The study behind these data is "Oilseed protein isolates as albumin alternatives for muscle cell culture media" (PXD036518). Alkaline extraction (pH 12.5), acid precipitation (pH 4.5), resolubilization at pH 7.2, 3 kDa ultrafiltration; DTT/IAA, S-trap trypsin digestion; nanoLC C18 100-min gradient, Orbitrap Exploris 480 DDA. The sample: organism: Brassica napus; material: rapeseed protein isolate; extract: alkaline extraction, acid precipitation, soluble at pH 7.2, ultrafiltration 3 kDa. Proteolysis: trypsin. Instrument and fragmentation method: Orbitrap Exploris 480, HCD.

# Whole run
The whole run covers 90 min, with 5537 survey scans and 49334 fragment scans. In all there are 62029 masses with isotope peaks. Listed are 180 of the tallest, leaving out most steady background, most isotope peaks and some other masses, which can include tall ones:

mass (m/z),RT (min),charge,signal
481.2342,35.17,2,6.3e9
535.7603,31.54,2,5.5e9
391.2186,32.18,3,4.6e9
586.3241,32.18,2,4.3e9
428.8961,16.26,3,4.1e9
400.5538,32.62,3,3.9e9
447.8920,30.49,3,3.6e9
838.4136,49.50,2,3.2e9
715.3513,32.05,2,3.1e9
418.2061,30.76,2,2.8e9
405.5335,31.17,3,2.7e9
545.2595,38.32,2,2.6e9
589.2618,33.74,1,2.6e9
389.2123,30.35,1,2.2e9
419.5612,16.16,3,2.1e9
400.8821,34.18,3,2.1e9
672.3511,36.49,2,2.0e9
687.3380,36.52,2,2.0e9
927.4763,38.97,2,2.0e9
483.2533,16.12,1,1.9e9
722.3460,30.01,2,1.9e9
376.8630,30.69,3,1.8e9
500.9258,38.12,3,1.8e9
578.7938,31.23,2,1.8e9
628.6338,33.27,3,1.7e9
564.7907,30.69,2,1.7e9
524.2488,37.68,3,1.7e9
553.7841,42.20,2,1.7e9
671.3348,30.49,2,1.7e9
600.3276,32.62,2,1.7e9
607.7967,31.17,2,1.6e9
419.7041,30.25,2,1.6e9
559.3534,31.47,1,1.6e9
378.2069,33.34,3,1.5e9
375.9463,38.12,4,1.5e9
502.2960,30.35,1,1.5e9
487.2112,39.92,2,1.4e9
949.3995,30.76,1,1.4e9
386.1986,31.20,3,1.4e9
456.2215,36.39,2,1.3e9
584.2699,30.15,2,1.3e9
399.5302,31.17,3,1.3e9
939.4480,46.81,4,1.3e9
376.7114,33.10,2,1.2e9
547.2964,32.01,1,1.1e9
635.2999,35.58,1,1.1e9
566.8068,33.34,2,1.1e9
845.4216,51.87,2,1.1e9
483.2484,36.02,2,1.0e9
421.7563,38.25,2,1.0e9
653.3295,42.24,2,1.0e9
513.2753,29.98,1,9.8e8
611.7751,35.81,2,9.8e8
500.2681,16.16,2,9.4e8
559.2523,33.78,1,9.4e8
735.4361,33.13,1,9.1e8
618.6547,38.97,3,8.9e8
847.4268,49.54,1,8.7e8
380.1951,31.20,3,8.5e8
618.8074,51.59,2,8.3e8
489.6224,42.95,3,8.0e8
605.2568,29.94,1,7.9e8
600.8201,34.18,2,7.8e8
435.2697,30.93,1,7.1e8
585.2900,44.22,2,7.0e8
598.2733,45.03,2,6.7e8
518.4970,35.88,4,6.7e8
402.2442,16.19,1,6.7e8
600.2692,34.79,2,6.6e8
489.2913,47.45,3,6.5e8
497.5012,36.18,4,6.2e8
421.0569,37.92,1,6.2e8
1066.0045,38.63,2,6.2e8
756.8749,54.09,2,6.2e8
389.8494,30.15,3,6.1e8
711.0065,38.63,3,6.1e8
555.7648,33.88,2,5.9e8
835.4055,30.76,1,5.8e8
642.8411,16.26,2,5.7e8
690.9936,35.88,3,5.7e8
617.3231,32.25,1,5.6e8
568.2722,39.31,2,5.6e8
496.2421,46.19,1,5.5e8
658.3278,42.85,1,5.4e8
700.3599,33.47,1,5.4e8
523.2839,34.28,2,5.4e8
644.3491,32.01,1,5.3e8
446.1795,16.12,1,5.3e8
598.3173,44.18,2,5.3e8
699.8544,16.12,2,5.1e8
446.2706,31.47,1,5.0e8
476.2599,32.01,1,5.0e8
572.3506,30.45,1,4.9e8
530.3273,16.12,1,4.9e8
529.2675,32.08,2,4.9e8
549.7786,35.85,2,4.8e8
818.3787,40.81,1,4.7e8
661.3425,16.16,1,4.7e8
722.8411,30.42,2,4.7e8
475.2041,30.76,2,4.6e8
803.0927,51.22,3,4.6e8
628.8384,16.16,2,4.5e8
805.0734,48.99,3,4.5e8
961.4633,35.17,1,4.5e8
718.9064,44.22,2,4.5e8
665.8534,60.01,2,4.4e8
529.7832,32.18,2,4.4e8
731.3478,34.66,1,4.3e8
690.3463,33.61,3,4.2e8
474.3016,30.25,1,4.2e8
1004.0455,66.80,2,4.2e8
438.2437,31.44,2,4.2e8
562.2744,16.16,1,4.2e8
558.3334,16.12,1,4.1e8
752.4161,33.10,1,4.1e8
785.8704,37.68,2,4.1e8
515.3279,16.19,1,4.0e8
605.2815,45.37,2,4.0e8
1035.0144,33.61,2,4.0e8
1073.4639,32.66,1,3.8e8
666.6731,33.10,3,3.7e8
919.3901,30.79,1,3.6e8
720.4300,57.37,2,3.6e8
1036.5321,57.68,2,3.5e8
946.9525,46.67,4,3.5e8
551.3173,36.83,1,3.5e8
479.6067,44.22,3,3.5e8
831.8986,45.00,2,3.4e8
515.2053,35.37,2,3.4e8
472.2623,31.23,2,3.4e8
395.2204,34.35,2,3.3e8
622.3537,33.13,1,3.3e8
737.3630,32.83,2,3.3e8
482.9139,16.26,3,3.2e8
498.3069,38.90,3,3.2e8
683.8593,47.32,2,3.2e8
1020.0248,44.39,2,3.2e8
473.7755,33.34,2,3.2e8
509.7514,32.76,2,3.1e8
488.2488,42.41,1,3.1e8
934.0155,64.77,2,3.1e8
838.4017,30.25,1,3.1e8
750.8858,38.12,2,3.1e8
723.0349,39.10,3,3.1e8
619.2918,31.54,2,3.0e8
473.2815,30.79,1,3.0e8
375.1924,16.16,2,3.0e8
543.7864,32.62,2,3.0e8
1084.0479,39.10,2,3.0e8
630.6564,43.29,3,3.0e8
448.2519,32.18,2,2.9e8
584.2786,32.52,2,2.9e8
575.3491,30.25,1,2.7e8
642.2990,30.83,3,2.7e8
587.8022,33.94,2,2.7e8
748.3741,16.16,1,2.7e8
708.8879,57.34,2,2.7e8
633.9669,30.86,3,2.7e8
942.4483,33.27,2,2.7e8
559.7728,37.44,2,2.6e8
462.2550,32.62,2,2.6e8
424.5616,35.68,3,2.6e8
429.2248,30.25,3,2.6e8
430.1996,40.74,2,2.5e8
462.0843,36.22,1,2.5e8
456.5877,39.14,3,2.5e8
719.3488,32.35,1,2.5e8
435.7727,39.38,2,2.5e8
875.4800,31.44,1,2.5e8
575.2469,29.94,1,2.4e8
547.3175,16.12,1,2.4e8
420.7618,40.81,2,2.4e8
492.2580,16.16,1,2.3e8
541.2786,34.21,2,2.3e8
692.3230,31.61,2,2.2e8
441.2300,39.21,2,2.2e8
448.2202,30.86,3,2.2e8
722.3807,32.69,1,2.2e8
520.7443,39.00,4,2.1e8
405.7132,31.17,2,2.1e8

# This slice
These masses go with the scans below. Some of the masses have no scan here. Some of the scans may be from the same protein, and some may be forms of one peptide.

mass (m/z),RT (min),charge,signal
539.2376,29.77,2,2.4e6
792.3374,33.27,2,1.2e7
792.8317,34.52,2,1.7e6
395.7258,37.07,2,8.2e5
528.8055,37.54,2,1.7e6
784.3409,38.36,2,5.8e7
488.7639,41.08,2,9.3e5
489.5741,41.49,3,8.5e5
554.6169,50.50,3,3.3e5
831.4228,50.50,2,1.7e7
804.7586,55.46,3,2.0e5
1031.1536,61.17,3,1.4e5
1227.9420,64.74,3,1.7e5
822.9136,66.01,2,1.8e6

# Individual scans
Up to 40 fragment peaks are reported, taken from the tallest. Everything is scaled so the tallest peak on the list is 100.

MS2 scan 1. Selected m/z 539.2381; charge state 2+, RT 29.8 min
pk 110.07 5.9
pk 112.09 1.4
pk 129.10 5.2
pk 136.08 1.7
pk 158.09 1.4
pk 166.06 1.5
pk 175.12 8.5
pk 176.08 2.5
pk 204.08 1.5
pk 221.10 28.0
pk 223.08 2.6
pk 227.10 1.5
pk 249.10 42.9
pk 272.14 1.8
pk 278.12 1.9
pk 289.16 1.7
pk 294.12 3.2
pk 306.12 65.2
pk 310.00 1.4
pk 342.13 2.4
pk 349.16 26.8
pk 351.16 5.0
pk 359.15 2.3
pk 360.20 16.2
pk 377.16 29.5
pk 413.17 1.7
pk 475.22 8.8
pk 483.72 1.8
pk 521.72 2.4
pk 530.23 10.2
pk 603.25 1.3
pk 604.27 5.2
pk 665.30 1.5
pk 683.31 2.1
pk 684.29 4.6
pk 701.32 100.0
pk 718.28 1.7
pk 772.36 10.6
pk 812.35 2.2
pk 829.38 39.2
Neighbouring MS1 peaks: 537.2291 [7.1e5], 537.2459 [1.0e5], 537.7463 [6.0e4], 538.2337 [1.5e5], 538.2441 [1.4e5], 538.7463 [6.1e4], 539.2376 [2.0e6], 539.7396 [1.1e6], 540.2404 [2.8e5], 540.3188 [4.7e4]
Fragment matches:
- 110.07: immonium H
- 112.09: immonium R-NH3
- 158.09: y_1-NH3
- 175.12: y_1
- 221.10: a_2
- 227.10: internal PE
- 249.10: b_2
- 272.14: y_2-NH3
- 278.12: a_3
- 289.16: y_2
- 306.12: b_3
- 342.13: internal PED
- 349.16: a_4
- 351.16: y_6++
- 359.15: b_4-H2O
- 360.20: y_3
- 377.16: b_4
- 413.17: internal APED
- 475.22: y_4
- 483.72: y_9++
- 530.23: precursor-H2O++
- 603.25: b_6
- 604.27: y_5
- 683.31: y_6-H2O
- 684.29: y_6-NH3
- 701.32: y_6
- 718.28: b_7
- 772.36: y_7
- 812.35: y_8-NH3
- 829.38: y_8
Sequence: (pyro)-QHGAPEDANR
Est. probability: 99%
Alternatives: -
From: Superoxide dismutase [Cu-Zn] (DARMORV10_A06P05730.1, A0A816S8K4)

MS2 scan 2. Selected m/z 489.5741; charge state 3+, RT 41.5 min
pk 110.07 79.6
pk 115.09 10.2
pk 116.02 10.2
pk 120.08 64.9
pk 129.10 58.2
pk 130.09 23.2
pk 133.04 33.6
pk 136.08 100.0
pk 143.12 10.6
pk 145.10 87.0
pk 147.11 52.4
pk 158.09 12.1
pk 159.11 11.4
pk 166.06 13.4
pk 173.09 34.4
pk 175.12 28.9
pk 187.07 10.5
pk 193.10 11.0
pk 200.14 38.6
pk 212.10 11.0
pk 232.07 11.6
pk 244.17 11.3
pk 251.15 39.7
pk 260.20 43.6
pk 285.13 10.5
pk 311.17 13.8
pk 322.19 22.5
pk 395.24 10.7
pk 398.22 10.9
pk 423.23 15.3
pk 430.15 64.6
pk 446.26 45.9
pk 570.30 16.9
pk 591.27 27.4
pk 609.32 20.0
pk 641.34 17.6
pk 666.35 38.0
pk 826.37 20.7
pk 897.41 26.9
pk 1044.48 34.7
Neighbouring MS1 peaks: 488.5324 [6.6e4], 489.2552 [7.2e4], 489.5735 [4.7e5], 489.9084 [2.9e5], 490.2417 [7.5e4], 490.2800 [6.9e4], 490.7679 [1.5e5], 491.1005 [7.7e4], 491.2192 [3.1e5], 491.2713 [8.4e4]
Fragment matches:
- 110.07: immonium H
- 120.08: immonium F
- 129.10: y_1-H2O
- 130.09: y_1-NH3
- 133.04: immonium C(cam)
- 136.08: immonium Y
- 145.10: a_2
- 147.11: y_1
- 173.09: b_2
- 187.07: internal GE
- 232.07: internal AC(cam)
- 251.15: internal LH
- 260.20: y_2
- 285.13: internal HF
- 322.19: internal ALH
- 395.24: a_4
- 398.22: internal LHF
- 423.23: b_4
- 446.26: y_4
- 570.30: b_5
- 591.27: y_10++
- 609.32: y_5
- 641.34: b_6
- 666.35: y_6
- 826.37: y_7
- 897.41: y_8
- 1044.48: y_9
Sequence: TALHFAC(cam)GYGELK
Est. probability: 99%
Alternatives: -
From: hypothetical protein (BnaA08g14990D, A0A078GHF5)

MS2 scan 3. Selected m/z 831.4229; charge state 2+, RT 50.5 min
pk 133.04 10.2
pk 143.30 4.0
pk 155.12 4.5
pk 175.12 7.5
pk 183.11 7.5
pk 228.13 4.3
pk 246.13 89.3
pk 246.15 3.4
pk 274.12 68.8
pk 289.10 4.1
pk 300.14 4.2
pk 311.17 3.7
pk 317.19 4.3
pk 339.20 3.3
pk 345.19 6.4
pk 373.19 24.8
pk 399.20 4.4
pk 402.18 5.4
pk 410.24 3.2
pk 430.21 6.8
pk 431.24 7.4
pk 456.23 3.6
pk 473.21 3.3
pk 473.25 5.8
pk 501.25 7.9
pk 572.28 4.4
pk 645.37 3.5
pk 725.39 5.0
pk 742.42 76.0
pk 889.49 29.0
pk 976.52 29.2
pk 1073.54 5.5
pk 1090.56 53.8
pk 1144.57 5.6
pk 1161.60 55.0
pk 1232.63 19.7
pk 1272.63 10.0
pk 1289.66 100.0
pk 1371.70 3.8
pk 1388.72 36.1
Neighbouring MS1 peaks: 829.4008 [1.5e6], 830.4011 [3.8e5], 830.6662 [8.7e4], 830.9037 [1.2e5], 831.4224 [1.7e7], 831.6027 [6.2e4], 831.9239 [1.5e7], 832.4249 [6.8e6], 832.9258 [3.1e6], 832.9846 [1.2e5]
Fragment matches:
- 133.04: a_1
- 175.12: y_1
- 228.13: internal LN
- 246.13: a_2
- 246.15: y_2
- 274.12: b_2
- 317.19: y_3
- 345.19: a_3
- 373.19: b_3
- 430.21: b_4
- 431.24: y_4
- 473.25: a_5
- 501.25: b_5
- 572.28: b_6
- 645.37: y_6
- 725.39: y_7-NH3
- 742.42: y_7
- 889.49: y_8
- 976.52: y_9
- 1073.54: y_10-NH3
- 1090.56: y_10
- 1144.57: y_11-NH3
- 1161.60: y_11
- 1232.63: y_12
- 1272.63: y_13-NH3
- 1289.66: y_13
- 1371.70: y_14-NH3
- 1388.72: y_14
Sequence: C(cam)LVGAANSFPTLNAAR
Est. probability: 99%
Alternatives: -
From: Non-specific lipid-transfer protein 2 (LTP2, Q42615)

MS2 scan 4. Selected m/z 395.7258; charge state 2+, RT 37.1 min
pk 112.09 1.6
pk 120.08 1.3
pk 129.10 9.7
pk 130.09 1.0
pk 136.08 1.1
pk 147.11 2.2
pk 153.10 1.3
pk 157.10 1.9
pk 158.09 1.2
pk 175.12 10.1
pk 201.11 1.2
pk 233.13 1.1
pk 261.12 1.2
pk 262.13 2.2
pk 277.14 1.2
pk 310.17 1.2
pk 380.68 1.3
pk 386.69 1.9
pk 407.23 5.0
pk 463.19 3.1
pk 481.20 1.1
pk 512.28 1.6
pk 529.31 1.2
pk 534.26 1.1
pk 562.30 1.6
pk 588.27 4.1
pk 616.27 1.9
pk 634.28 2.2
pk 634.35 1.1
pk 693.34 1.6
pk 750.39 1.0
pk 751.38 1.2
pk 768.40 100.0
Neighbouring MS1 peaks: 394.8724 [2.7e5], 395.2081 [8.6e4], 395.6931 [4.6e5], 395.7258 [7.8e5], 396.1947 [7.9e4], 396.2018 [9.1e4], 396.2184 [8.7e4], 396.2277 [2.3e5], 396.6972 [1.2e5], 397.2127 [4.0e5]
Fragment matches:
- 129.10: a_2
- 130.09: y_1-NH3
- 136.08: immonium Y
- 147.11: y_1
- 157.10: b_2
- 310.17: y_2
- 407.23: y_3
- 634.35: y_5
Sequence: GVNIPYK
Est. probability: 50%
Alternatives: -
From: Non-specific lipid-transfer protein 2 (LTP2, Q42615) (or a close relative), if the peptide is right

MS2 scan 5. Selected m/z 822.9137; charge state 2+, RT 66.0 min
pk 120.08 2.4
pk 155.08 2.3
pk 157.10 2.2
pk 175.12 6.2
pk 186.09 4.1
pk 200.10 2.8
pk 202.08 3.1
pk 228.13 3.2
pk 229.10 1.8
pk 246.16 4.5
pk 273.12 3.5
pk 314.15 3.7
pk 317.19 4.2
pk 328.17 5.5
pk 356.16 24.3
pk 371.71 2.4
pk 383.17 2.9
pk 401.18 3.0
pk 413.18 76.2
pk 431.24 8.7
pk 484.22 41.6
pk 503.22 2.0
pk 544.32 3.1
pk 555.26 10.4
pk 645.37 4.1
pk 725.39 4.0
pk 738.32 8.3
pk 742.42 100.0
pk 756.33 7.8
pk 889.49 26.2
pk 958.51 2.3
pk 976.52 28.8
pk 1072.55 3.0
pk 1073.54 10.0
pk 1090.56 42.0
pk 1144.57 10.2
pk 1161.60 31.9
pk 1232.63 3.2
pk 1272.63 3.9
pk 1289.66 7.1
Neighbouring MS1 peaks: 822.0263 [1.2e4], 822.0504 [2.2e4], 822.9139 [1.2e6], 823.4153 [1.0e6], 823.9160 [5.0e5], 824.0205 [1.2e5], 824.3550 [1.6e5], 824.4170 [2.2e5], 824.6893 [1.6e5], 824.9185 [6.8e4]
Relative to scan 3, the neutral mass is about 17.02 Da lighter. Recurring here: that scan's y_6, y_7, y_8, y_9, y_10, y_11, y_12 and y_13. Shifted by that mass: scan 3's b_3 to 356.16, b_4 to 413.18, b_5 to 484.22, b_6 to 555.26.
Fragment matches:
- 120.08: immonium F
- 157.10: internal VG
- 175.12: y_1
- 186.09: internal AN
- 200.10: internal GAA
- 202.08: internal NS
- 228.13: internal LN
- 229.10: a_2
- 246.16: y_2
- 273.12: internal ANS
- 314.15: internal GAAN
- 317.19: y_3
- 328.17: a_3
- 356.16: b_3
- 413.18: b_4
- 431.24: y_4
- 484.22: b_5
- 544.32: y_5
- 555.26: b_6
- 645.37: y_6
- 725.39: y_7-NH3
- 738.32: b_8-H2O
- 742.42: y_7
- 756.33: b_8
- 889.49: y_8
- 958.51: y_9-H2O
- 976.52: y_9
- 1072.55: y_10-H2O
- 1073.54: y_10-NH3
- 1090.56: y_10
- 1144.57: y_11-NH3
- 1161.60: y_11
- 1232.63: y_12
- 1272.63: y_13-NH3
- 1289.66: y_13
Sequence: C(pyrocam)LVGAANSFPTLNAAR
Est. probability: 70%
Alternatives: -
From: Non-specific lipid-transfer protein 2 (LTP2, Q42615), if the peptide is right

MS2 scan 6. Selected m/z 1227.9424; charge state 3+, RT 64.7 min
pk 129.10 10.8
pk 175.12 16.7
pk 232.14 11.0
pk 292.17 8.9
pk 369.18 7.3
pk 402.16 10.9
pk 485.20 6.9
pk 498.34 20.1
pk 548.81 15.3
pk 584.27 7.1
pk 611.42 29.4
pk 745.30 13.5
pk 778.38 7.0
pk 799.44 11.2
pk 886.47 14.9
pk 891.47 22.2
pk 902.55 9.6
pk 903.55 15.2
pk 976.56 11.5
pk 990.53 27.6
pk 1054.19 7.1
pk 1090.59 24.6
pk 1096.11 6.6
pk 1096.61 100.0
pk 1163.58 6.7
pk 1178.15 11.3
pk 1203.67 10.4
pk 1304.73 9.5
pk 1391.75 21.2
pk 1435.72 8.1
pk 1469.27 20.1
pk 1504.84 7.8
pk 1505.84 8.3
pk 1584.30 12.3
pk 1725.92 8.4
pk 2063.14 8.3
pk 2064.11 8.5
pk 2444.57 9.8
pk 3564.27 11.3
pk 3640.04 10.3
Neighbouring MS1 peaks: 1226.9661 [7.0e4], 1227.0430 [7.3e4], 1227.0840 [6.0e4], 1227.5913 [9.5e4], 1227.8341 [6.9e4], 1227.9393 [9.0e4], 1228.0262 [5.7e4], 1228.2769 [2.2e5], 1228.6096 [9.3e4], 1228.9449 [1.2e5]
Fragment matches:
- 175.12: y_1
- 232.14: y_2
- 548.81: y_11++
- 778.38: b_8
- 799.44: y_8
- 886.47: y_9
- 891.47: b_9
- 990.53: b_10
- 1096.61: y_11
Sequence: HAGDLGNIIVGDDGTATFTITDC(cam)QIPLSGPNSIVGR
Est. probability: 60%
Alternatives: -
From: Superoxide dismutase [Cu-Zn] (DARMORV10_A06P05730.1, A0A816S8K4), if the peptide is right

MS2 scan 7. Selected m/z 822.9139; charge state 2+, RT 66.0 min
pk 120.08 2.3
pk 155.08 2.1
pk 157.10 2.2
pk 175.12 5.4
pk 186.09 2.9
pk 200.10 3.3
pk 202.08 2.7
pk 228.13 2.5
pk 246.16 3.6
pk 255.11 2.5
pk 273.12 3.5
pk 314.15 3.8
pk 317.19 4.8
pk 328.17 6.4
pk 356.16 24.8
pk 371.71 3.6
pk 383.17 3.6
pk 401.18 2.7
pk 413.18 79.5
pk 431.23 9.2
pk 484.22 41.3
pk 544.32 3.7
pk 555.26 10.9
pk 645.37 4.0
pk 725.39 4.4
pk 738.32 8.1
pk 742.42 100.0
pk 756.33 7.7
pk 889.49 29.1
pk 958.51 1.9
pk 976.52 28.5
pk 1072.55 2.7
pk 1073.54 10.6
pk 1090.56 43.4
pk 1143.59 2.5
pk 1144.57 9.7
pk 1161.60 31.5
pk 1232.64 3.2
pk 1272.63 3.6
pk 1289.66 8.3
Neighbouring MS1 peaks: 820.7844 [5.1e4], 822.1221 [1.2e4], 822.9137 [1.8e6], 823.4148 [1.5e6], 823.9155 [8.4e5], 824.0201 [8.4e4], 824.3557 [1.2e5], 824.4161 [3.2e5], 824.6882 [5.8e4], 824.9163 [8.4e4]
Relative to scan 3, the neutral mass is about 17.02 Da lighter. The peaks in common include that scan's y_6, y_7, y_8, y_9, y_10, y_11, y_12 and y_13. Moved by the same mass: that scan's b_3 to 356.16, b_4 to 413.18, b_5 to 484.22, b_6 to 555.26.
Fragment matches:
- 120.08: immonium F
- 157.10: internal VG
- 175.12: y_1
- 186.09: internal AN
- 200.10: internal GAA
- 202.08: internal NS
- 228.13: internal LN
- 246.16: y_2
- 255.11: internal ANS-H2O
- 273.12: internal ANS
- 314.15: internal GAAN
- 317.19: y_3
- 328.17: a_3
- 356.16: b_3
- 413.18: b_4
- 431.23: y_4
- 484.22: b_5
- 544.32: y_5
- 555.26: b_6
- 645.37: y_6
- 725.39: y_7-NH3
- 738.32: b_8-H2O
- 742.42: y_7
- 756.33: b_8
- 889.49: y_8
- 958.51: y_9-H2O
- 976.52: y_9
- 1072.55: y_10-H2O
- 1073.54: y_10-NH3
- 1090.56: y_10
- 1143.59: y_11-H2O
- 1144.57: y_11-NH3
- 1161.60: y_11
- 1232.64: y_12
- 1272.63: y_13-NH3
- 1289.66: y_13
Sequence: C(pyrocam)LVGAANSFPTLNAAR
Est. probability: 70%
Alternatives: -
From: Non-specific lipid-transfer protein 2 (LTP2, Q42615), if the peptide is right

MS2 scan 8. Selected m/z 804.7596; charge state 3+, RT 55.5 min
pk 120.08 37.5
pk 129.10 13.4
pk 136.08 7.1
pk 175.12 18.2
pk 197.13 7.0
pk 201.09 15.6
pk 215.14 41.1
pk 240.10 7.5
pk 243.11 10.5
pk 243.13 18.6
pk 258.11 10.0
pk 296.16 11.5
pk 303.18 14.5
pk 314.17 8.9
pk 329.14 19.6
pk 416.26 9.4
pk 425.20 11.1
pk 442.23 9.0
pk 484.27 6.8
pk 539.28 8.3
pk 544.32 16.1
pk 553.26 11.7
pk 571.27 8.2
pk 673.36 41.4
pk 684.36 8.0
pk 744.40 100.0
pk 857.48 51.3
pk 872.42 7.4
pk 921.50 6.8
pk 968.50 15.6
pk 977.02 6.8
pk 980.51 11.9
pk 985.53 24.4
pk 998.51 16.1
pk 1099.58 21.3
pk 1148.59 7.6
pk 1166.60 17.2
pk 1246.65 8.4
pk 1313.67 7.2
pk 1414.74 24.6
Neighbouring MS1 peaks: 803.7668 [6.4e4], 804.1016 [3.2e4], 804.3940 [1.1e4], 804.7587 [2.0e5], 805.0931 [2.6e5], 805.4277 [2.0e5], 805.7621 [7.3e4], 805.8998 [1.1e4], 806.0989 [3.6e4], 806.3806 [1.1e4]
Fragment matches:
- 120.08: immonium F
- 175.12: y_1
- 201.09: internal AE
- 215.14: a_2
- 240.10: internal EQ-H2O
- 243.11: internal NQ
- 243.13: b_2
- 258.11: internal EQ
- 296.16: b_3-H2O
- 303.18: y_2
- 314.17: b_3
- 329.14: internal AEQ
- 416.26: y_3
- 425.20: b_4-H2O
- 442.23: internal LAEQ
- 484.27: y_8-H2O++
- 539.28: b_10-H2O++
- 544.32: y_4
- 553.26: b_5-H2O
- 571.27: b_5
- 673.36: y_5
- 684.36: b_6
- 744.40: y_6
- 857.48: y_7
- 921.50: y_16++
- 977.02: y_17-NH3++
- 980.51: b_9-H2O
- 985.53: y_8
- 998.51: b_9
- 1099.58: y_9
- 1148.59: b_11-H2O
- 1166.60: b_11
- 1246.65: y_10
- 1313.67: b_12
- 1414.74: y_12
Sequence: ELAEQIAKDPAFNQLAEQLQR
Est. probability: 90%
Alternatives: -
From: hypothetical protein (BnaA08g14990D, A0A078GHF5)

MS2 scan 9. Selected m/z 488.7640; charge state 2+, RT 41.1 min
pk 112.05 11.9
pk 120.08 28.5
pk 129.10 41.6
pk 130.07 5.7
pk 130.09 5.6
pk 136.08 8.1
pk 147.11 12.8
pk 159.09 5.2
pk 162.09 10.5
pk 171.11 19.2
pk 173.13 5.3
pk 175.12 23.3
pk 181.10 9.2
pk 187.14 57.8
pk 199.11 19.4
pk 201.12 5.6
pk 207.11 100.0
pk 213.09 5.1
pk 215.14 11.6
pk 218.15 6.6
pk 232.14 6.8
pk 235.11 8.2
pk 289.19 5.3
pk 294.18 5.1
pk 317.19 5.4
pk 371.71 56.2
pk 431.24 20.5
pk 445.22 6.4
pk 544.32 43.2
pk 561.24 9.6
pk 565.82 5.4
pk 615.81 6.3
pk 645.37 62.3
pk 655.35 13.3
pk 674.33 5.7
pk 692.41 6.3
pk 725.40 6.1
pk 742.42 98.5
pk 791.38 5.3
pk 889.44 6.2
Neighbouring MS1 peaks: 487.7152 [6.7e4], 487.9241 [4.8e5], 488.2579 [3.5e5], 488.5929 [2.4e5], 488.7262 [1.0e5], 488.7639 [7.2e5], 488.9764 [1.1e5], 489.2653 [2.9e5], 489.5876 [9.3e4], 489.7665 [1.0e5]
Compared with scan 3, the neutral mass is about 685.32 Da lighter. Shared peaks include that scan's y_1, y_3, y_4, y_6 and y_7.
Fragment matches:
- 120.08: immonium F
- 171.11: internal PT-CO
- 175.12: y_1
- 181.10: internal PT-H2O
- 187.14: internal TL-CO
- 199.11: internal PT
- 207.11: a_2
- 215.14: internal TL
- 235.11: b_2
- 317.19: y_3
- 371.71: y_7++
- 431.24: y_4
- 544.32: y_5
- 645.37: y_6
- 725.40: y_7-NH3
- 742.42: y_7
Sequence: SFPTLNAAR
Est. probability: 99%
Alternatives: -
From: Non-specific lipid-transfer protein 2 (LTP2, Q42615)

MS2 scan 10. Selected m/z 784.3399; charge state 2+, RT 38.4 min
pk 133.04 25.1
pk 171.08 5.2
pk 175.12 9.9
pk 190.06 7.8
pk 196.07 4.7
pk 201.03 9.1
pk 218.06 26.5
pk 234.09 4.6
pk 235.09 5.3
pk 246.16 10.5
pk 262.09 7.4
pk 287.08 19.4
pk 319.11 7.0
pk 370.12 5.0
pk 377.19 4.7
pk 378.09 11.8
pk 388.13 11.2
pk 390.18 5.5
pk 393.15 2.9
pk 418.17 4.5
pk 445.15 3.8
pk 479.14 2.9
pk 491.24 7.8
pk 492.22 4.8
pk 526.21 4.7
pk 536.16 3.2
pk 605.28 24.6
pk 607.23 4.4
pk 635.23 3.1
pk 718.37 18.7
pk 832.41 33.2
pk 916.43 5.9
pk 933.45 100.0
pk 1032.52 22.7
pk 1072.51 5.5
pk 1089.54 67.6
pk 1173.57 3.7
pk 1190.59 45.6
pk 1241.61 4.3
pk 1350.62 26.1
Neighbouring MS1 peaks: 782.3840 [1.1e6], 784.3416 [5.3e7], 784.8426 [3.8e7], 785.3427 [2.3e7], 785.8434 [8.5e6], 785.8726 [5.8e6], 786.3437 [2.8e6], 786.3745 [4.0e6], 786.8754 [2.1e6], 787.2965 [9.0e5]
Fragment matches:
- 133.04: immonium C(cam)
- 175.12: y_1
- 190.06: a_2
- 218.06: b_2
- 234.09: internal C(cam)T-CO
- 246.16: y_2
- 262.09: internal C(cam)T
- 319.11: internal C(cam)TG
- 377.19: y_3
- 378.09: b_3
- 418.17: internal C(cam)TGV
- 479.14: b_4
- 491.24: y_4
- 536.16: b_5
- 605.28: y_5
- 607.23: a_6
- 635.23: b_6
- 718.37: y_6
- 832.41: y_7
- 916.43: y_8-NH3
- 933.45: y_8
- 1032.52: y_9
- 1072.51: y_10-NH3
- 1089.54: y_10
- 1173.57: y_11-NH3
- 1190.59: y_11
- 1350.62: y_12
Sequence: GC(cam)C(cam)TGVTNLNNMAR
Est. probability: 99%
Alternatives: -
From: Non-specific lipid-transfer protein 2 (LTP2, Q42615) (or a close relative)

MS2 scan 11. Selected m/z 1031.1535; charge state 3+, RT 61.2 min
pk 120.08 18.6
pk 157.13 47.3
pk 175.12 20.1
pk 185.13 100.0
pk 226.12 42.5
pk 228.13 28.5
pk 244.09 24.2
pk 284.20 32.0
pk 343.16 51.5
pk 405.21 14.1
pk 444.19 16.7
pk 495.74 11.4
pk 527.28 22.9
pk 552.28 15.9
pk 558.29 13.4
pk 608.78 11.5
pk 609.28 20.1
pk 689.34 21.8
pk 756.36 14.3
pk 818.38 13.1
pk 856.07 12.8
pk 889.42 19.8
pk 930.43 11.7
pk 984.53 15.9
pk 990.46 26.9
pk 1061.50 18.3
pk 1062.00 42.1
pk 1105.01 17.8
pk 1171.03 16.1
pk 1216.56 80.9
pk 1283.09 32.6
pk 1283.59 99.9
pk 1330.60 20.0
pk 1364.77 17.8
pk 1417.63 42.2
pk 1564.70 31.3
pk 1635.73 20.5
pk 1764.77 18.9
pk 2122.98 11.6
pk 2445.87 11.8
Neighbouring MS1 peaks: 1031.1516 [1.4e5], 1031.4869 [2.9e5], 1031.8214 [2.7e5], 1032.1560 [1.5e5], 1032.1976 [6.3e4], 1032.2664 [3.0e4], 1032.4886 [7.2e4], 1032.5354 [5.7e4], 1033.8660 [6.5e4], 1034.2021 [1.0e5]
Fragment matches:
- 120.08: immonium F
- 157.13: a_2
- 175.12: y_1
- 185.13: b_2
- 226.12: internal PQ
- 228.13: internal VQ
- 244.09: internal QD
- 284.20: b_3
- 343.16: internal VQD
- 405.21: y_3
- 444.19: internal PQMS
- 495.74: y_8++
- 527.28: b_5
- 552.28: y_4
- 558.29: internal PFLEA
- 608.78: y_10++
- 689.34: y_5
- 818.38: y_6
- 889.42: y_7
- 930.43: y_16-H2O++
- 990.46: y_8
- 1061.50: y_18++
- 1062.00: y_18++ isotope
- 1105.01: y_19++
- 1216.56: y_10
- 1283.09: y_22++
- 1330.60: y_11
- 1417.63: y_12
- 1564.70: y_13
- 1635.73: y_14
- 1764.77: y_15
Sequence: ALVQDPQMSPFLEAFSNPETAEHFTER
Est. probability: 99%
Alternatives: -
From: a variant or close relative of hypothetical protein (BnaA08g14990D, A0A078GHF5)

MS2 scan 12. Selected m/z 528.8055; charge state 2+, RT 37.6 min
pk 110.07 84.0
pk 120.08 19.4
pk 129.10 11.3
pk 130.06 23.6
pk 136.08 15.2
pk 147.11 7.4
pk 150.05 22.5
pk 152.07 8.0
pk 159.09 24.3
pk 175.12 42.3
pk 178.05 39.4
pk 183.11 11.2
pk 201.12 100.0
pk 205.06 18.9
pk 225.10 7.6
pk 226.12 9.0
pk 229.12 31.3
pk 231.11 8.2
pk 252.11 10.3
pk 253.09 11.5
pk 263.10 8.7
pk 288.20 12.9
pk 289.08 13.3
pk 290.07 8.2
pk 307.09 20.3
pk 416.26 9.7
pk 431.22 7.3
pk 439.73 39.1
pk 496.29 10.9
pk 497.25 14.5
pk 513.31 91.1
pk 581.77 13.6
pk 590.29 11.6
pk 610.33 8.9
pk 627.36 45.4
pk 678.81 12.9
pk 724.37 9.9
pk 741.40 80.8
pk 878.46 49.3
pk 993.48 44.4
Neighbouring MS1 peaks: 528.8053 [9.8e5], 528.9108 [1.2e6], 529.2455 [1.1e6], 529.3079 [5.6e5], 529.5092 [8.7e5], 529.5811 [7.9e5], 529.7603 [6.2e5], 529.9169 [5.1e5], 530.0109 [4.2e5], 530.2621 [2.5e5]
Fragment matches:
- 129.10: y_1-H2O
- 147.11: y_1
Sequence: LNNQLEVVK
Est. probability: 25%
Alternatives: ISPETIAGLR - 15%
From: hypothetical protein (BnaA08g14990D, A0A078GHF5), if the peptide is right

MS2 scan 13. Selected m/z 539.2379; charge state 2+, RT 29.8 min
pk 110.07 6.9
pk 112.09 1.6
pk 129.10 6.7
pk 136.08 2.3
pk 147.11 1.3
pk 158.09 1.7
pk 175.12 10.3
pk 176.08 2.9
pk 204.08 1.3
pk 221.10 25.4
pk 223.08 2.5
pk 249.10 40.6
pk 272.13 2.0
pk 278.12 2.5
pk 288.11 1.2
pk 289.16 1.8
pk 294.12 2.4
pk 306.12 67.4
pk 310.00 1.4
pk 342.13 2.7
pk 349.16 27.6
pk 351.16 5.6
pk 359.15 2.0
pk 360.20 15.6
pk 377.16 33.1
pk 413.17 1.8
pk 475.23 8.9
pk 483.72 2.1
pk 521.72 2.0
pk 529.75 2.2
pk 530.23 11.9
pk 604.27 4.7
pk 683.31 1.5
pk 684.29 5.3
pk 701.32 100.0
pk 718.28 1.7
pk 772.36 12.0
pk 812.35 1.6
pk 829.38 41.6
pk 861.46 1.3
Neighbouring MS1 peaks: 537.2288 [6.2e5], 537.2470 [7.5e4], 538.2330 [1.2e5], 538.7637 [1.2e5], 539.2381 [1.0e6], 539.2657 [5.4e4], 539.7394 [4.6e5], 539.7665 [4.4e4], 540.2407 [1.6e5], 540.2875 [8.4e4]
Same precursor as scan 1 and at about the same time. The peaks in common include that scan's y_3, y_4, y_5, y_6, y_6++, y_7, y_8 and y_9++.
Fragment matches:
- 110.07: immonium H
- 112.09: immonium R-NH3
- 158.09: y_1-NH3
- 175.12: y_1
- 221.10: a_2
- 249.10: b_2
- 272.13: y_2-NH3
- 278.12: a_3
- 288.11: b_3-H2O
- 289.16: y_2
- 306.12: b_3
- 342.13: internal PED
- 349.16: a_4
- 351.16: y_6++
- 359.15: b_4-H2O
- 360.20: y_3
- 377.16: b_4
- 413.17: internal APED
- 475.23: y_4
- 483.72: y_9++
- 530.23: precursor-H2O++
- 604.27: y_5
- 683.31: y_6-H2O
- 684.29: y_6-NH3
- 701.32: y_6
- 718.28: b_7
- 772.36: y_7
- 812.35: y_8-NH3
- 829.38: y_8
Sequence: (pyro)-QHGAPEDANR
Est. probability: 99%
Alternatives: -
From: Superoxide dismutase [Cu-Zn] (DARMORV10_A06P05730.1, A0A816S8K4)

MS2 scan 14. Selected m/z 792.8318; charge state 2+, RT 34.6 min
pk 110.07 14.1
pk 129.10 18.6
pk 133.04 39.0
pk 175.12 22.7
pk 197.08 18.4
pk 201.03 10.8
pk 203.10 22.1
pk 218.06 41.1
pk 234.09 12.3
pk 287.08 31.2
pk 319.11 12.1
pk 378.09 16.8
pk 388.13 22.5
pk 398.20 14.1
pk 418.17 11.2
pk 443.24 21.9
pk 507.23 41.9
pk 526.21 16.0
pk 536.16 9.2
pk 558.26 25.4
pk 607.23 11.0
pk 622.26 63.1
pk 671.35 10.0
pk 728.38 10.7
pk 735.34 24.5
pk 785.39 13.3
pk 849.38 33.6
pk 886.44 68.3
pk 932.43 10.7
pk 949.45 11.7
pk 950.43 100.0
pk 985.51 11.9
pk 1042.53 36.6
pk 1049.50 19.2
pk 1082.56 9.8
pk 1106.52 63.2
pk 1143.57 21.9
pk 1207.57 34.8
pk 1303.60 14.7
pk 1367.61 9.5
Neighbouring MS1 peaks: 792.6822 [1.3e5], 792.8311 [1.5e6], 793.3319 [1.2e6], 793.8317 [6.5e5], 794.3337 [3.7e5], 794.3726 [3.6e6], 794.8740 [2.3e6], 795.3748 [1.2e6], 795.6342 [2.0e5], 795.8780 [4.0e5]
Compared with scan 10, the neutral mass is about 16.98 Da heavier. Shared peaks include that scan's b_2, b_3, b_5 and y_1. Shifted by that mass: that scan's y_5 to 622.26, y_6 to 735.34, y_7 to 849.38, y_8 to 950.43, y_9 to 1049.50.
Fragment matches:
- 133.04: immonium C(cam)
- 175.12: y_1
- 218.06: b_2
- 319.11: internal C(cam)TG
- 378.09: b_3
- 418.17: internal C(cam)TGV
- 443.24: y_4-CH4SO
- 507.23: y_4
- 536.16: b_5
- 558.26: y_5-CH4SO
- 622.26: y_5
- 671.35: y_6-CH4SO
- 735.34: y_6
- 785.39: y_7-CH4SO
- 849.38: y_7
- 886.44: y_8-CH4SO
- 932.43: y_8-H2O
- 950.43: y_8
- 985.51: y_9-CH4SO
- 1042.53: y_10-CH4SO
- 1049.50: y_9
- 1106.52: y_10
- 1143.57: y_11-CH4SO
- 1207.57: y_11
- 1303.60: y_12-CH4SO
- 1367.61: y_12
Sequence: GC(cam)C(cam)TGVTNLN(deam)NM(ox)AR
Est. probability: 95%
Alternatives: -
From: Non-specific lipid-transfer protein 2 (LTP2, Q42615) (or a close relative)

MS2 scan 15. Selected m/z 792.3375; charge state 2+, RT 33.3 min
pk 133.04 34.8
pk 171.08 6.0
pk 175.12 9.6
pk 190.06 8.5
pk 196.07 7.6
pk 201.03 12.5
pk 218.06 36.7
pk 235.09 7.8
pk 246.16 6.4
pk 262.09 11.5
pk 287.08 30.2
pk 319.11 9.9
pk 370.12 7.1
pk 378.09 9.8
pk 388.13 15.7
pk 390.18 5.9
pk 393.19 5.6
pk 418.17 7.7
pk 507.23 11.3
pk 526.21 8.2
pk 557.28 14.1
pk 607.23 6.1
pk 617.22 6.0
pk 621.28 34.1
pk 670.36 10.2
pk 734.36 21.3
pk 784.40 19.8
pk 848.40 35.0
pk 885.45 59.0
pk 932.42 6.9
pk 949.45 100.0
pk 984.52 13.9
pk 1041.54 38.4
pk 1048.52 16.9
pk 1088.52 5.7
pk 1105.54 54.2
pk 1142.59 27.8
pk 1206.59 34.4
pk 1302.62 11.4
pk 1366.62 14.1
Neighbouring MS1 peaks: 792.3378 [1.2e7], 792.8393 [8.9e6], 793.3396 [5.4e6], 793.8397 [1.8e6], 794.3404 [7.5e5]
Against scan 14, this peptide measures about 0.99 Da lighter. Shared peaks include that scan's b_2, b_3, y_1 and y_4. Shifted by that mass: that scan's y_5 to 621.28, y_6 to 734.36, y_7 to 848.40, y_8 to 949.45, y_9 to 1048.52.
Fragment matches:
- 133.04: immonium C(cam)
- 175.12: y_1
- 190.06: a_2
- 218.06: b_2
- 246.16: y_2
- 262.09: internal C(cam)T
- 319.11: internal C(cam)TG
- 378.09: b_3
- 393.19: y_3
- 418.17: internal C(cam)TGV
- 507.23: y_4
- 557.28: y_5-CH4SO
- 617.22: b_6-H2O
- 621.28: y_5
- 670.36: y_6-CH4SO
- 734.36: y_6
- 784.40: y_7-CH4SO
- 848.40: y_7
- 885.45: y_8-CH4SO
- 932.42: y_8-NH3
- 949.45: y_8
- 984.52: y_9-CH4SO
- 1041.54: y_10-CH4SO
- 1048.52: y_9
- 1088.52: y_10-NH3
- 1105.54: y_10
- 1142.59: y_11-CH4SO
- 1206.59: y_11
- 1302.62: y_12-CH4SO
- 1366.62: y_12
Sequence: GC(cam)C(cam)TGVTNLNNM(ox)AR
Est. probability: 99%
Alternatives: -
From: Non-specific lipid-transfer protein 2 (LTP2, Q42615) (or a close relative)

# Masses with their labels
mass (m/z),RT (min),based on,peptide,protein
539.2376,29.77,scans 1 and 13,(pyro)-QHGAPEDANR,Superoxide dismutase [Cu-Zn] (A0A816S8K4)
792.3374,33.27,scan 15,GC(cam)C(cam)TGVTNLNNM(ox)AR,LTP2 (or a close relative)
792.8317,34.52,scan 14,GC(cam)C(cam)TGVTNLN(deam)NM(ox)AR,LTP2 (or a close relative)
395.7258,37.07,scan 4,GVNIPYK (uncertain),"LTP2 (or a close relative), if the peptide is right"
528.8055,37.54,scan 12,LNNQLEVVK (only a guess),"hypothetical protein (A0A078GHF5), if the peptide is right"
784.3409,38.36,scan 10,GC(cam)C(cam)TGVTNLNNMAR,LTP2 (or a close relative)
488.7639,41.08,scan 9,SFPTLNAAR,LTP2
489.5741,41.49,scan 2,TALHFAC(cam)GYGELK,hypothetical protein (A0A078GHF5)
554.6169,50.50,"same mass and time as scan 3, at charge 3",C(cam)LVGAANSFPTLNAAR,LTP2
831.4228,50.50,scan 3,C(cam)LVGAANSFPTLNAAR,LTP2
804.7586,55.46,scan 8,ELAEQIAKDPAFNQLAEQLQR,hypothetical protein (A0A078GHF5)
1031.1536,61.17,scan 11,ALVQDPQMSPFLEAFSNPETAEHFTER,a variant or close relative of hypothetical protein (A0A078GHF5)
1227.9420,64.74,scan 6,HAGDLGNIIVGDDGTATFTITDC(cam)QIPLSGPNSIVGR (uncertain),"Superoxide dismutase [Cu-Zn] (A0A816S8K4), if the peptide is right"
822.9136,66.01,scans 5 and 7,C(pyrocam)LVGAANSFPTLNAAR (uncertain),"LTP2, if the peptide is right"

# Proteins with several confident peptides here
- Scans 2, 8 and 11: 3 peptides of hypothetical protein (BnaA08g14990D, A0A078GHF5) or of its close relatives. Scan 12 may belong here too.
- Scans 3, 9, 10, 14 and 15: 3 peptides of Non-specific lipid-transfer protein 2 (LTP2, Q42615). These scans cover residues 52-65 and 76-91 of its 117 residues. 1 of the peptides could also come from a close relative. Scans 4, 5 and 7 may belong here too.